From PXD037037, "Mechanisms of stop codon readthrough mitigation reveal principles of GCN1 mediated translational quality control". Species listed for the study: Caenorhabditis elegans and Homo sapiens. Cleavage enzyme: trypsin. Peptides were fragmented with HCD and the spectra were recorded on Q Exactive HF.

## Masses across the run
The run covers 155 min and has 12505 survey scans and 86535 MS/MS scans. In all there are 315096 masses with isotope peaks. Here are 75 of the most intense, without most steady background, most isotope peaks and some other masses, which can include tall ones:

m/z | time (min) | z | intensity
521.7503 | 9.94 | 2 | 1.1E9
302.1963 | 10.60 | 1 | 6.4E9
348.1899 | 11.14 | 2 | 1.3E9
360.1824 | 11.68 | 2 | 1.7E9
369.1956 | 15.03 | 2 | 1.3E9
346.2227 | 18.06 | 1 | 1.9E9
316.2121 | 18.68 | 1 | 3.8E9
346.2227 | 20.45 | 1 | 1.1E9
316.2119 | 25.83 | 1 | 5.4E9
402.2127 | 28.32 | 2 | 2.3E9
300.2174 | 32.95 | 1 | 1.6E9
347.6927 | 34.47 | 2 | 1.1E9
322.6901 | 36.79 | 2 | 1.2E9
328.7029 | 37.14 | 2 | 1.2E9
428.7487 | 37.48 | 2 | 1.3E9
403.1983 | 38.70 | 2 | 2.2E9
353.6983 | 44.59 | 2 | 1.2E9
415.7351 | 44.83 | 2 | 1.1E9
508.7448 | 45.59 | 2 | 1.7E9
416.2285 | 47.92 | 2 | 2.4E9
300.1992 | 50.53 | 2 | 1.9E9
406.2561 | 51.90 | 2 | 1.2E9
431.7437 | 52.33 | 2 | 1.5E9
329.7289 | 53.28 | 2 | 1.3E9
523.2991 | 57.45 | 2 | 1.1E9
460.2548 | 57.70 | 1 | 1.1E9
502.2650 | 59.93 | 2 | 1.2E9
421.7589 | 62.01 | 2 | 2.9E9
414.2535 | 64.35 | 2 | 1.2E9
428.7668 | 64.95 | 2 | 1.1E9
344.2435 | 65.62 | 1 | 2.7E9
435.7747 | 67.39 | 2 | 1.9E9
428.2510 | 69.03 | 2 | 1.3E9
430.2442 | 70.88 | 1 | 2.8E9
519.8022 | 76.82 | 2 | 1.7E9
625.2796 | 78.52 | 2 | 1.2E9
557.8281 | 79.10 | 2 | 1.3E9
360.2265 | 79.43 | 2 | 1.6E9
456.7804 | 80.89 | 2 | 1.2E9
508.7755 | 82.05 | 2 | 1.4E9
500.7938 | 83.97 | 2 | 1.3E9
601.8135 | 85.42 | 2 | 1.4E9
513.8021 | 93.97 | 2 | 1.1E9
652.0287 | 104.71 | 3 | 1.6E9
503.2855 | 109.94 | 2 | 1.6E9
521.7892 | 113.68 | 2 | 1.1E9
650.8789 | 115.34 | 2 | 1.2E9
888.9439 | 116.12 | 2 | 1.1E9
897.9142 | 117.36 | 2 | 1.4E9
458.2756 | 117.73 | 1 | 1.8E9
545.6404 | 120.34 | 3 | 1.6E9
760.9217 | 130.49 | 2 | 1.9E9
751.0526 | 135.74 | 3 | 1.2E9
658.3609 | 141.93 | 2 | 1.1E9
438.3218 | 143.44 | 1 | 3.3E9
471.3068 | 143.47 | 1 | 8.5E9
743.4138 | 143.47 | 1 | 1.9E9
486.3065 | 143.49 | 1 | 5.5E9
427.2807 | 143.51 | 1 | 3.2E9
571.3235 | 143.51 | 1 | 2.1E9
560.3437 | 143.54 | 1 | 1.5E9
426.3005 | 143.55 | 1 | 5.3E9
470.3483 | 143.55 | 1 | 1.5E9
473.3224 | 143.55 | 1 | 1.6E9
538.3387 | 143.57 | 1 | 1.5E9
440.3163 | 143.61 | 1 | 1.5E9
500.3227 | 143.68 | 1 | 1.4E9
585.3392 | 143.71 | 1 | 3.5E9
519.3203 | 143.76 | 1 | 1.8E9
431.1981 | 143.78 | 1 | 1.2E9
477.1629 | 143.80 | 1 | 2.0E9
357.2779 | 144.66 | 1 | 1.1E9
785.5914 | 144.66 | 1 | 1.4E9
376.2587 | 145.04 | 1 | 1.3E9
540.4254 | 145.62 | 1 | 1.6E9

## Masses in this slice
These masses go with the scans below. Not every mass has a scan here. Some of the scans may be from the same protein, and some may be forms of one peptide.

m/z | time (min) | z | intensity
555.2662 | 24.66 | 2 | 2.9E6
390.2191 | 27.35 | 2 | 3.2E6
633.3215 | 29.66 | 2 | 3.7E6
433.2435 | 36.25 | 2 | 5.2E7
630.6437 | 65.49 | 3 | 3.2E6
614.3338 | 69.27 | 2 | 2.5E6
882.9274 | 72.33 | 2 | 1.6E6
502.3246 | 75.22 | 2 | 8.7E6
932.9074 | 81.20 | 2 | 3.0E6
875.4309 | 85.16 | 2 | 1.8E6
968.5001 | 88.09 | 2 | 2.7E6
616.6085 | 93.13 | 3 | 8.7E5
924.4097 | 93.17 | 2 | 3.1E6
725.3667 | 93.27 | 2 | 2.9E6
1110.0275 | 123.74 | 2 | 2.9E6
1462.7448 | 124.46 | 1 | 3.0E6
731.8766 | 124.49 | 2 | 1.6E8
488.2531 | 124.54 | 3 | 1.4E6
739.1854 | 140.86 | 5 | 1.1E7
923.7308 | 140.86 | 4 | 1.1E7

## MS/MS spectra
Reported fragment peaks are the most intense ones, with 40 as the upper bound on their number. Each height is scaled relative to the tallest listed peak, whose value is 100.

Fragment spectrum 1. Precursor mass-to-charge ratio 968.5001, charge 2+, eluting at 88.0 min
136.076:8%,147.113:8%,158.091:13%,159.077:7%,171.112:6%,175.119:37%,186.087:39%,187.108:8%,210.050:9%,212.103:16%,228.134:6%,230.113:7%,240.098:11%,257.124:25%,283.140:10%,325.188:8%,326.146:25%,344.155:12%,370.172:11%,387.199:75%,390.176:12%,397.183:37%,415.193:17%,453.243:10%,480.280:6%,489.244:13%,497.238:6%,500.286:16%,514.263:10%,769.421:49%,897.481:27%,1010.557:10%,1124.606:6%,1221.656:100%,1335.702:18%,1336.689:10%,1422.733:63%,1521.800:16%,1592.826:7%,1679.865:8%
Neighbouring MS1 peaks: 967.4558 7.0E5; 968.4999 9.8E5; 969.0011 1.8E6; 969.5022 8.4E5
Assignments: 175.119 [y1 +R] | 387.199 [y3 +PD] | 500.286 [y4 +I] | 769.421 [y7 +PTA] | 897.481 [y8 +Q] | 1010.557 [y9 +I] | 1124.606 [y10 +N] | 1221.656 [y11 +P] | 1335.702 [y12 +N] | 1422.733 [y13 +S] | 1521.800 [y14 +V] | 1592.826 [y15 +A] | 1679.865 [y16 +S] | 186.087 [b2 +NA] | 257.124 [b3 +A] | 344.155 [b4 +S] | 415.193 [b5 +A] | 514.263 [b6 +V] | 370.172 [y3-NH3] | 240.098 [b3-NH3] | 326.146 [b4-H2O] | 397.183 [b5-H2O] | 497.238 [b6-NH3] | 158.091 [a2] | 159.077 [internal AS] | 171.112 [internal AV] | 187.108 [internal VS] | 212.103 [internal NP] | 228.134 [internal NI] | 230.113 [internal AAS] | 325.188 [internal PNI] | 453.243 [internal PNIQ] | 480.280 [internal PTAIP]
Top hit: NAASAVSNPNIQPTAIPDR
Match confidence: secure
From: WD_REPEATS_REGION domain-containing protein (sec-31, G5EFY6)

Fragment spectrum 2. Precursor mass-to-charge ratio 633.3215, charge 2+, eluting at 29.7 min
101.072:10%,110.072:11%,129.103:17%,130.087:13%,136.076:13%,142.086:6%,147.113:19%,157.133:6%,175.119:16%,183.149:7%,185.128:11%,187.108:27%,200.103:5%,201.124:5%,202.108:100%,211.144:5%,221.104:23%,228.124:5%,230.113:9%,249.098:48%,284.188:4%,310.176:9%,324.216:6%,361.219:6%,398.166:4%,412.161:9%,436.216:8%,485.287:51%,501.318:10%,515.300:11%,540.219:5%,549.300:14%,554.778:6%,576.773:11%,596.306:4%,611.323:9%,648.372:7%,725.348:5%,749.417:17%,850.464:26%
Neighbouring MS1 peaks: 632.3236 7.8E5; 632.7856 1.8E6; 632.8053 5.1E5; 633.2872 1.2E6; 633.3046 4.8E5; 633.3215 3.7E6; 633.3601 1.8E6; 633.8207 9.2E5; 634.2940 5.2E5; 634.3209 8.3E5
Assignments: 147.113 [y1 +K] | 749.417 [y7] | 850.464 [y8 +T] | 200.103 [b2 +QA] | 129.103 [y1-H2O] | 130.087 [y1-NH3] | 398.166 [b4-H2O] | 101.072 [a1]
Top hit: QASETGSDSKKK
Match confidence: probable
From: Protocadherin-1 (PCDH1, Q08174, Homo sapiens)

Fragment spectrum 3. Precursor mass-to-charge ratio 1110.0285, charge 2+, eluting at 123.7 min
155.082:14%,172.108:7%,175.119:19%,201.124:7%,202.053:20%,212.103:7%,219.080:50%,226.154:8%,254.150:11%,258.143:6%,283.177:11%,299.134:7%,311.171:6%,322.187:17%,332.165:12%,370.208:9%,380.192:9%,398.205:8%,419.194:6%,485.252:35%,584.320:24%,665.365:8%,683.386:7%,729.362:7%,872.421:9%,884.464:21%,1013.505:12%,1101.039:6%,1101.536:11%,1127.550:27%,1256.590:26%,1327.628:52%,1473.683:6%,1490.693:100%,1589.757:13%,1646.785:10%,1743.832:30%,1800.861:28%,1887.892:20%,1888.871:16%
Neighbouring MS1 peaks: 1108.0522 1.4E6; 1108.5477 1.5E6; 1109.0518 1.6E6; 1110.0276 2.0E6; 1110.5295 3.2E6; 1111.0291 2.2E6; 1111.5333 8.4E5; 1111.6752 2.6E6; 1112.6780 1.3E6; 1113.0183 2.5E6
Assignments: 175.119 [y1 +R] | 322.187 [y2 +F] | 485.252 [y3 +Y] | 584.320 [y4 +V] | 683.386 [y5 +V] | 884.464 [y7 +SN] | 1013.505 [y8 +E] | 1127.550 [y9 +N] | 1256.590 [y10 +E] | 1327.628 [y11 +A] | 1490.693 [y12 +Y] | 1589.757 [y13 +V] | 1646.785 [y14 +G] | 1743.832 [y15 +P] | 872.421 [y15²⁺] | 1800.861 [y16 +G] | 1887.892 [y17 +S] | 219.080 [b2 +AM[Oxidation]] | 332.165 [b3 +L] | 419.194 [b4 +S] | 729.362 [b8] | 155.082 [b2-CH4SO] | 665.365 [b8-CH4SO] | 201.124 [internal LS] | 212.103 [internal GPG] | 254.150 [internal PGV] | 258.143 [internal LSG] | 299.134 [internal SGPG] | 311.171 [internal GPGV]
Top hit: AM[Oxidation]LSGPGVYAENESNVVYFR
Match confidence: secure
From: Elongin-C (elc-1, Q9BKS1)

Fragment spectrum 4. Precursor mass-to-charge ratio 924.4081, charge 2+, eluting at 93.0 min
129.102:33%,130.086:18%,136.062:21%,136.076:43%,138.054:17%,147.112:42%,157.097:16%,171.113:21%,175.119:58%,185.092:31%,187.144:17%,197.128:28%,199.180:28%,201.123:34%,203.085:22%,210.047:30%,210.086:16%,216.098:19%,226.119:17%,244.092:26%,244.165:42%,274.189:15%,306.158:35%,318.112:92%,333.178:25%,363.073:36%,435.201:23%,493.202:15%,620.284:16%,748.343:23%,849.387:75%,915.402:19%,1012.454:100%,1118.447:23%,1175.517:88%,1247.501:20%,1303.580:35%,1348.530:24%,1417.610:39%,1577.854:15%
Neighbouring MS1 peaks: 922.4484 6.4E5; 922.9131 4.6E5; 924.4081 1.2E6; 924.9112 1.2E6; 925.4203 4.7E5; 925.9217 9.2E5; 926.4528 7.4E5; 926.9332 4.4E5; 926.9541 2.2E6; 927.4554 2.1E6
Assignments: 175.119 [y1 +R] | 306.158 [y2 +M] | 435.201 [y3 +E] | 620.284 [y5 +NA] | 748.343 [y6 +Q] | 849.387 [y7 +T] | 1012.454 [y8 +Y] | 1175.517 [y9 +Y] | 1303.580 [y10 +Q] | 1417.610 [y11 +N] | 203.085 [b2 +MA] | 318.112 [b3 +D] | 915.402 [parent-H2O²⁺] | 136.076 [imm Y]
Top hit: MADLNQYYTQNAEMR
Match confidence: secure
From: Proteasome subunit alpha type-6 (pas-1, O17586)

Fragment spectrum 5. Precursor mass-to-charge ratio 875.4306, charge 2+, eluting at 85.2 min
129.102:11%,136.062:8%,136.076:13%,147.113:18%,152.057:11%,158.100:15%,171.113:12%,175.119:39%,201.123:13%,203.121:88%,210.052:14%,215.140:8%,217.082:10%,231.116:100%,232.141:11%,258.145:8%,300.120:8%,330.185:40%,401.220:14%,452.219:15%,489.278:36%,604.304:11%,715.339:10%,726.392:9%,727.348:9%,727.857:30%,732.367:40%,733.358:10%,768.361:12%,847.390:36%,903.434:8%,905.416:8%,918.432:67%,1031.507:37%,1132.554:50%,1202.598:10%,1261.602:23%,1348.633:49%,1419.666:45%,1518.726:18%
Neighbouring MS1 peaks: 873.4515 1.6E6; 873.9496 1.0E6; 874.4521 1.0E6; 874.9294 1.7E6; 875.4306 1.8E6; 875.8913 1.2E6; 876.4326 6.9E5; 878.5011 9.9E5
Assignments: 175.119 [y1 +R] | 489.278 [y4 +SNI] | 604.304 [y5 +D] | 732.367 [y6 +Q] | 847.390 [y7 +D] | 918.432 [y8 +A] | 1031.507 [y9 +I] | 1132.554 [y10 +T] | 1261.602 [y11 +E] | 1348.633 [y12 +S] | 1419.666 [y13 +A] | 1518.726 [y14 +V] | 231.116 [b2 +MV] | 330.185 [b3 +V] | 401.220 [b4 +A] | 715.339 [y6-NH3] | 203.121 [a2] | 171.113 [internal VA] | 215.140 [internal TI] | 217.082 [internal SE] | 258.145 [internal VAS]
Top hit: MVVASETIADQDSNIR as its M+1 isotope
Match confidence: secure
From: FYVE-type domain-containing protein (rabn-5, Q19088)

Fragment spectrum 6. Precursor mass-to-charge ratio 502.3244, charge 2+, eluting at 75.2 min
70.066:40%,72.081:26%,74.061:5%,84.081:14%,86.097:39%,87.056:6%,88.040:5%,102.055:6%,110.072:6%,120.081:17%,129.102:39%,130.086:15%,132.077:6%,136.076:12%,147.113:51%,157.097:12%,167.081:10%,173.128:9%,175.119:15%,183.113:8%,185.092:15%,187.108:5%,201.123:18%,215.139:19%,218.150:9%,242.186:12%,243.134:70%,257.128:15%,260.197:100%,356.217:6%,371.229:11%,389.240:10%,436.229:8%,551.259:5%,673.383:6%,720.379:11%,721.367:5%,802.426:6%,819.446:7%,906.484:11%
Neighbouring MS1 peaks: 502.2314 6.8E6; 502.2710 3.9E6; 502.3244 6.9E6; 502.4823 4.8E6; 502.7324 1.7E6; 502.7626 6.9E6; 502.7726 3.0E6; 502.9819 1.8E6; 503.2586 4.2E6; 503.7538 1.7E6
Assignments: no ion series assigned
Top hit: unknown

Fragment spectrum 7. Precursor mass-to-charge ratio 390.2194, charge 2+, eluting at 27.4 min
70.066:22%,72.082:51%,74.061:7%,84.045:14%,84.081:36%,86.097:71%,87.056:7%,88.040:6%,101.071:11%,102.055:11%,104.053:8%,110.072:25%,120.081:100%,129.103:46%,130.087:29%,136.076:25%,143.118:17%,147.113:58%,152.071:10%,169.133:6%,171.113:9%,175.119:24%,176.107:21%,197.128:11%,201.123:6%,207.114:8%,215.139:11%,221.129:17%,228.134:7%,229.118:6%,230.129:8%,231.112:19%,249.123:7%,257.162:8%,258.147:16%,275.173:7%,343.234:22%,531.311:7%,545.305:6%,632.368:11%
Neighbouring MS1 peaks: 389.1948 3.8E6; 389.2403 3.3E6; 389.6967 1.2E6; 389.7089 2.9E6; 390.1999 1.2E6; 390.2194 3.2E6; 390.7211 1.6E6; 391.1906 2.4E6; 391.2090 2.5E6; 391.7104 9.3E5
Assignments: 147.113 [y1 +K] | 343.234 [y3 +PV] | 531.311 [y5 +ST] | 632.368 [y6 +T] | 249.123 [b2 +FT] | 129.103 [y1-H2O] | 130.087 [y1-NH3] | 231.112 [b2-H2O] | 221.129 [a2] | 169.133 [internal PV-CO] | 197.128 [internal PV] | 70.066 [imm P] | 72.082 [imm V] | 74.061 [imm T] | 84.081 [imm K-NH3] | 120.081 [imm F]
Top hit: FTSTPVK
Match confidence: probable
From: WD_REPEATS_REGION domain-containing protein (sec-31, G5EFY6)

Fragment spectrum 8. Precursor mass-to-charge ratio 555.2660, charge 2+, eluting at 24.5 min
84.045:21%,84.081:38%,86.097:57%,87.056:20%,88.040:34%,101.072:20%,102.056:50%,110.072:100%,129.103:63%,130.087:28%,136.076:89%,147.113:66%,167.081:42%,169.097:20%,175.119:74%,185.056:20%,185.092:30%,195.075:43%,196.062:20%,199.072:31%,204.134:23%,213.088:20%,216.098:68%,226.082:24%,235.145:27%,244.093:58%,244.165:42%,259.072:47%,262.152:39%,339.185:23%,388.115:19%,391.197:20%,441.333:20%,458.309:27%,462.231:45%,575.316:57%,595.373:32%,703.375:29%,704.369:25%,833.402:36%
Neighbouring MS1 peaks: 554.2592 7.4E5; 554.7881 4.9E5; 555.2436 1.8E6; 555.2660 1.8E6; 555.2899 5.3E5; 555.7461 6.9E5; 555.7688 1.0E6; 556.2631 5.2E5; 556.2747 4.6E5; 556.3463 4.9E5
Assignments: 147.113 [y1 +K] | 204.134 [y2 +G] | 575.316 [y6] | 703.375 [y8 +GA] | 244.093 [b2 +NE] | 129.103 [y1-H2O] | 130.087 [y1-NH3] | 226.082 [b2-H2O] | 87.056 [a1] | 216.098 [a2] | 84.045 [imm E-H2O] | 84.081 [imm K-NH3] | 102.056 [imm E] | 136.076 [imm Y]
Top hit: NEYGAGTNVGK
Match confidence: secure
From: Uncharacterized protein F15G9.1 (F15G9.1, Q10033)

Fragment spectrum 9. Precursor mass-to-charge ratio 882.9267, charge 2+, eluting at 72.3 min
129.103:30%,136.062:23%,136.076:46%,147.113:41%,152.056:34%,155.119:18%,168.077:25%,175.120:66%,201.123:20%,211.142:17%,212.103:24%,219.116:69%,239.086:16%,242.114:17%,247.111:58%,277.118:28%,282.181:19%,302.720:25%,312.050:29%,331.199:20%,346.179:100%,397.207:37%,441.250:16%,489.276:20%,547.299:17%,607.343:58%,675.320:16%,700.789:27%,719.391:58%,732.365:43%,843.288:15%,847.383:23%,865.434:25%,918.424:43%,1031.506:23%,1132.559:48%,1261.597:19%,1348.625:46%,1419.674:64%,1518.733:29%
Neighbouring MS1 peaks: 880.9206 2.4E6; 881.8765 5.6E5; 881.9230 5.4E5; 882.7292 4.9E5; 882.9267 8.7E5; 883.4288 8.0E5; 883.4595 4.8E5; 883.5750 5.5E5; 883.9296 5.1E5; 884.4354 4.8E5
Assignments: 175.120 [y1 +R] | 489.276 [y4 +SNI] | 732.365 [y6 +QD] | 847.383 [y7 +D] | 918.424 [y8 +A] | 1031.506 [y9 +I] | 1132.559 [y10 +T] | 1261.597 [y11 +E] | 1348.625 [y12 +S] | 1419.674 [y13 +A] | 1518.733 [y14 +V] | 247.111 [b2 +M[Oxidation]V] | 346.179 [b3 +V] | 282.181 [b3-CH4SO] | 219.116 [a2]
Top hit: M[Oxidation]VVASETIADQDSNIR
Match confidence: secure
From: FYVE-type domain-containing protein (rabn-5, Q19088)

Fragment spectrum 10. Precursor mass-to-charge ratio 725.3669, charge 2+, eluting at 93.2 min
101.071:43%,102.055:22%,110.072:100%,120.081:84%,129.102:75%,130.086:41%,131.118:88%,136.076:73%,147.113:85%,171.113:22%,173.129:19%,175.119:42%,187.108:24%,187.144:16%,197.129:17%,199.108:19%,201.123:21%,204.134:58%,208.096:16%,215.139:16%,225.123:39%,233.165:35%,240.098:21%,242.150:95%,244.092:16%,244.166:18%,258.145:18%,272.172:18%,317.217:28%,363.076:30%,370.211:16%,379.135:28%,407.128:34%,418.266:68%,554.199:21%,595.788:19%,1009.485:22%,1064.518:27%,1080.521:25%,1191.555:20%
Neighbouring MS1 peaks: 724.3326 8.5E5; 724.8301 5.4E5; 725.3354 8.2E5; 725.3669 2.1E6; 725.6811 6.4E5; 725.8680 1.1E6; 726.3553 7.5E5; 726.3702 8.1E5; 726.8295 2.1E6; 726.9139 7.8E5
Assignments: 147.113 [y1 +K] | 204.134 [y2 +G] | 317.217 [y3 +L] | 418.266 [y4 +T] | 1009.485 [y9] | 1080.521 [y10 +A] | 242.150 [b2 +LQ] | 370.211 [b3 +Q] | 129.102 [y1-H2O] | 130.086 [y1-NH3] | 187.108 [y2-NH3] | 1191.555 [y11-NH3] | 595.788 [y11-H2O²⁺] | 225.123 [b2-NH3] | 171.113 [internal LG] | 173.129 [internal VT-CO] | 187.144 [internal TL-CO] | 197.129 [internal TL-H2O] | 201.123 [internal VT] | 215.139 [internal TL] | 101.071 [imm Q] | 120.081 [imm F]
Top hit: LQQADDDFVTLGK
Match confidence: secure
From: FYVE-type domain-containing protein (rabn-5, Q19088)

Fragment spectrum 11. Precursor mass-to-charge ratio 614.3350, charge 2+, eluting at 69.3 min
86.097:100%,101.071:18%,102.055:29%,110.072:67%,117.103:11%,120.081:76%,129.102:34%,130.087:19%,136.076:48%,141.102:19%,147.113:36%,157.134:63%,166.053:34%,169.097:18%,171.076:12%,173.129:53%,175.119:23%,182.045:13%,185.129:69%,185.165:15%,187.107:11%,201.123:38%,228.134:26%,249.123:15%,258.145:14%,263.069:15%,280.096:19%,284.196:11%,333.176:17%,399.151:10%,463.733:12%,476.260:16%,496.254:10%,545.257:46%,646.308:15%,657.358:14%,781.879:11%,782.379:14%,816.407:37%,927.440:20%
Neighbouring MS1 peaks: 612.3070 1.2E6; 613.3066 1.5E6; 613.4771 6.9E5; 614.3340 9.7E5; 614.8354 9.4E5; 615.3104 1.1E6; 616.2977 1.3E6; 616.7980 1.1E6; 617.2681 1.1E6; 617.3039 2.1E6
Assignments: 147.113 [y1 +K] | 333.176 [y3 +GE] | 545.257 [y5 +PD] | 646.308 [y6 +T] | 816.407 [y8 +GL] | 185.129 [b2 +AI] | 284.196 [b3 +V] | 129.102 [y1-H2O] | 130.087 [y1-NH3] | 258.145 [y2-H2O] | 927.440 [y9-NH3] | 463.733 [y9-H2O²⁺] | 157.134 [a2] | 228.134 [internal VQ] | 399.151 [internal PDGE] | 86.097 [imm L/I] | 101.071 [imm Q] | 102.055 [imm E]
Top hit: AIVQGLTPDGEK
Match confidence: secure
From: ethanolamine-phosphate cytidylyltransferase (pcyt-2.2, Q18524)

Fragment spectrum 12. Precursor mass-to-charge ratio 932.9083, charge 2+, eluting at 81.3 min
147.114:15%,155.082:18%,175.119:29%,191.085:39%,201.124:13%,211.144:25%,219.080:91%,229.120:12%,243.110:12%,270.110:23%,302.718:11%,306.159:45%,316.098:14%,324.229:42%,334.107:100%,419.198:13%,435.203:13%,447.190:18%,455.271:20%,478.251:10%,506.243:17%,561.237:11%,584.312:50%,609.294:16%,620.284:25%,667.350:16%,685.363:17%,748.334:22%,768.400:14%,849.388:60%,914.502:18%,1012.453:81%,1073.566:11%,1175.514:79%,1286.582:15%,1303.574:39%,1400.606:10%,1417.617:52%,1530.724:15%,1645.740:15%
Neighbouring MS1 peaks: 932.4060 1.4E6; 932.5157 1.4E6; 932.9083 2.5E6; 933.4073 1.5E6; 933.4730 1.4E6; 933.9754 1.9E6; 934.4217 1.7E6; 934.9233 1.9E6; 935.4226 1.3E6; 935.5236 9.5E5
Assignments: 175.119 [y1 +R] | 306.159 [y2 +M] | 435.203 [y3 +E] | 506.243 [y4 +A] | 620.284 [y5 +N] | 748.334 [y6 +Q] | 849.388 [y7 +T] | 1012.453 [y8 +Y] | 1175.514 [y9 +Y] | 1303.574 [y10 +Q] | 1417.617 [y11 +N] | 1645.740 [y13 +DL] | 219.080 [b2 +M[Oxidation]A] | 334.107 [b3 +D] | 447.190 [b4 +L] | 561.237 [b5 +N] | 1400.606 [y11-NH3] | 155.082 [b2-CH4SO] | 270.110 [b3-CH4SO] | 316.098 [b3-H2O] | 191.085 [a2] | 419.198 [a4] | 201.124 [internal DL-CO] | 229.120 [internal DL] | 243.110 [internal NQ]
Top hit: M[Oxidation]ADLNQYYTQNAEMR as its M+1 isotope
Match confidence: secure
From: Proteasome subunit alpha type-6 (pas-1, O17586)

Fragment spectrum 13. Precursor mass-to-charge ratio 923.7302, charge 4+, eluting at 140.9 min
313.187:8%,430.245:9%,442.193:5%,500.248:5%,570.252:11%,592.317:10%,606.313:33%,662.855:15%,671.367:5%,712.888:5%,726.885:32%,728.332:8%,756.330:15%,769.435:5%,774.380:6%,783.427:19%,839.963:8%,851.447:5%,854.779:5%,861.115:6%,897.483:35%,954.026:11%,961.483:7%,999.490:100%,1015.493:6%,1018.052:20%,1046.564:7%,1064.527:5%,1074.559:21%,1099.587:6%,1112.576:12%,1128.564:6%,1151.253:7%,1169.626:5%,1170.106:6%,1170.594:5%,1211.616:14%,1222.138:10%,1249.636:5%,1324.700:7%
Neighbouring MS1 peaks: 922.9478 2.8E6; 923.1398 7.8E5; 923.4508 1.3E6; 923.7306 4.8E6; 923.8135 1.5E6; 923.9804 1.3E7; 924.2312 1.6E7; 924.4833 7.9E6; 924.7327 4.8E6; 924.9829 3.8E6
Assignments: 430.245 [y3 +WPK] | 774.380 [y6 +SEQ] | 999.490 [y8 +PQ] | 500.248 [y8²⁺] | 1112.576 [y9 +I] | 1249.636 [y10 +H] | 313.187 [b3 +LQA] | 961.483 [b8] | 1074.559 [b9 +I] | 1211.616 [b10 +H] | 606.313 [b10²⁺] | 1324.700 [b11 +L] | 662.855 [b11²⁺] | 726.885 [b12²⁺ +Q] | 783.427 [b13²⁺ +L] | 839.963 [b14²⁺ +I] | 897.483 [b15²⁺ +D] | 954.026 [b16²⁺ +I] | 1018.052 [b17²⁺ +Q] | 1099.587 [b18²⁺ +Y] | 1222.138 [b21²⁺ +SAS] | 1169.626 [b20-H2O²⁺] | 1170.106 [b20-NH3²⁺] | 1046.564 [a9] | 442.193 [internal PQSE] | 570.252 [internal PQSEQ] | 756.330 [internal PQSEQW]
Top hit: LQAVDDRYIHLQLIDIQYSASHIPQSEQWPK
Match confidence: secure
From: Vitellogenin-4 (vit-4, P18947) (or a close relative)

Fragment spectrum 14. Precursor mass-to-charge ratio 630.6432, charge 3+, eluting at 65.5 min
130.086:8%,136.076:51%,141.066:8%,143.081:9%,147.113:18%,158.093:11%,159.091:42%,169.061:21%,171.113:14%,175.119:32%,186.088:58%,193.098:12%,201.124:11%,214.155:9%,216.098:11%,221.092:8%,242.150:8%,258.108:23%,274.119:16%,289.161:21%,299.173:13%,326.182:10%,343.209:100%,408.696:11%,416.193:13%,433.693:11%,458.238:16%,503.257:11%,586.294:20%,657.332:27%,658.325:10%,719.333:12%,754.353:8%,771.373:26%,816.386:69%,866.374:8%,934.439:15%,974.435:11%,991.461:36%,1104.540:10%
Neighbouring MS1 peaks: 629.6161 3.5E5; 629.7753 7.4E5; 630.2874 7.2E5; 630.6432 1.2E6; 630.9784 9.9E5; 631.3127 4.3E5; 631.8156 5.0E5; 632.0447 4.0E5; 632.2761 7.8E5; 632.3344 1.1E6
Assignments: 175.119 [y1 +R] | 866.374 [b7] | 433.693 [b7²⁺] | 158.093 [y1-NH3] | 754.353 [y13-NH3²⁺] | 719.333 [b6-H2O]
Top hit: AHREDQEVTFTAEISR as its M+1 isotope
Match confidence: uncertain
From: FYVE-type domain-containing protein (rabn-5, Q19088), if the peptide is right

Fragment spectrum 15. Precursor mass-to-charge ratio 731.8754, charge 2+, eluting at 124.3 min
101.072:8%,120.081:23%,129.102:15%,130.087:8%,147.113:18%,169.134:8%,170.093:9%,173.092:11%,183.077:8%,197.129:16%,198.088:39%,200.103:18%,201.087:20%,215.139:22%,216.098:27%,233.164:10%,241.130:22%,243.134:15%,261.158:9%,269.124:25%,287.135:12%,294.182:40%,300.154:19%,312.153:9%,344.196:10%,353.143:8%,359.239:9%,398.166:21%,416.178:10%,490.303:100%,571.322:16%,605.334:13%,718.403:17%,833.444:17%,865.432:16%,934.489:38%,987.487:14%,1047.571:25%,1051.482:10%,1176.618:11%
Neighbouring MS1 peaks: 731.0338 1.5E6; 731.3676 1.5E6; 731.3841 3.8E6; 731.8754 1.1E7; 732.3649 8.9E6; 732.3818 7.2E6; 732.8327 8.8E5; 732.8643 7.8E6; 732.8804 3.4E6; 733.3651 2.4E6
Assignments: 147.113 [y1 +K] | 294.182 [y2 +F] | 490.303 [y4 +PV] | 605.334 [y5 +D] | 833.444 [y7 +DI] | 934.489 [y8 +T] | 1047.571 [y9 +L] | 1176.618 [y10 +E] | 216.098 [b3 +GGT] | 287.135 [b4 +A] | 416.178 [b5 +E] | 129.102 [y1-H2O] | 130.087 [y1-NH3] | 198.088 [b3-H2O] | 269.124 [b4-H2O] | 398.166 [b5-H2O] | 169.134 [internal PV-CO] | 173.092 [internal TA] | 183.077 [internal AE-H2O] | 197.129 [internal PV] | 201.087 [internal AE] | 215.139 [internal LT] | 312.153 [internal DPV] | 344.196 [internal PVF] | 120.081 [imm F]
Top hit: GGTAELTDIDPVFK
Match confidence: secure
From: Transthyretin-like family protein (ttr-45, Q2EEM8)
Probable second peptide in the scan: IEGLGEM[Oxidation]FPDALR, 2+, precursor 732.36. Ions: 243.134 [b2] | 300.154 [b3] | 359.239 [y3] | 571.322 [y5] | 1051.482 [y9]

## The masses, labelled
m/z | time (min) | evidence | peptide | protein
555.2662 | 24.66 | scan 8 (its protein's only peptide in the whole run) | NEYGAGTNVGK | F15G9.1 (rests on one peptide)
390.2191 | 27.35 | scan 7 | FTSTPVK | sec-31
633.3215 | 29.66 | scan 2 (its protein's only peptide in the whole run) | QASETGSDSKKK | PCDH1 (rests on one peptide)
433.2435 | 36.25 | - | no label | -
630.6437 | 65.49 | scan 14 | AHREDQEVTFTAEISR as its M+1 isotope (uncertain) | rabn-5, if the peptide is right
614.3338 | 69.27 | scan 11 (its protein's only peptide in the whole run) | AIVQGLTPDGEK | pcyt-2.2 (rests on one peptide)
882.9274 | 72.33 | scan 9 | M[Oxidation]VVASETIADQDSNIR | rabn-5
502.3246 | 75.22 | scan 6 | no label | -
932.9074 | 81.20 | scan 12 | M[Oxidation]ADLNQYYTQNAEMR as its M+1 isotope | pas-1
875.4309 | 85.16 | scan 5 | MVVASETIADQDSNIR as its M+1 isotope | rabn-5
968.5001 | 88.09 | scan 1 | NAASAVSNPNIQPTAIPDR | sec-31
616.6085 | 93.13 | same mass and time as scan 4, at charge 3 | MADLNQYYTQNAEMR | pas-1
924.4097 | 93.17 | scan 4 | MADLNQYYTQNAEMR | pas-1
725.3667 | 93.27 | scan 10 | LQQADDDFVTLGK | rabn-5
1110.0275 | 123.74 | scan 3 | AM[Oxidation]LSGPGVYAENESNVVYFR | elc-1
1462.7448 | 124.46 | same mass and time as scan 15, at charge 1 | GGTAELTDIDPVFK | ttr-45
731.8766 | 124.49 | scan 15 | GGTAELTDIDPVFK | ttr-45
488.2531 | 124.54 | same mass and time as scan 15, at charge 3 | GGTAELTDIDPVFK | ttr-45
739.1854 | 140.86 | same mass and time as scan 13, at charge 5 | LQAVDDRYIHLQLIDIQYSASHIPQSEQWPK | vit-4 (or a close relative)
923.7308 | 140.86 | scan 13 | LQAVDDRYIHLQLIDIQYSASHIPQSEQWPK | vit-4 (or a close relative)

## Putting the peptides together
- Scans 1 and 7: 2 peptides of WD_REPEATS_REGION domain-containing protein (sec-31, G5EFY6). These scans cover residues 244-250 and 477-495 of its 1083 residues.
- Scans 5, 9 and 10: 2 peptides of FYVE-type domain-containing protein (rabn-5, Q19088). These scans cover residues 139-151 and 249-264 of its 414 residues. Scan 14 may belong here too.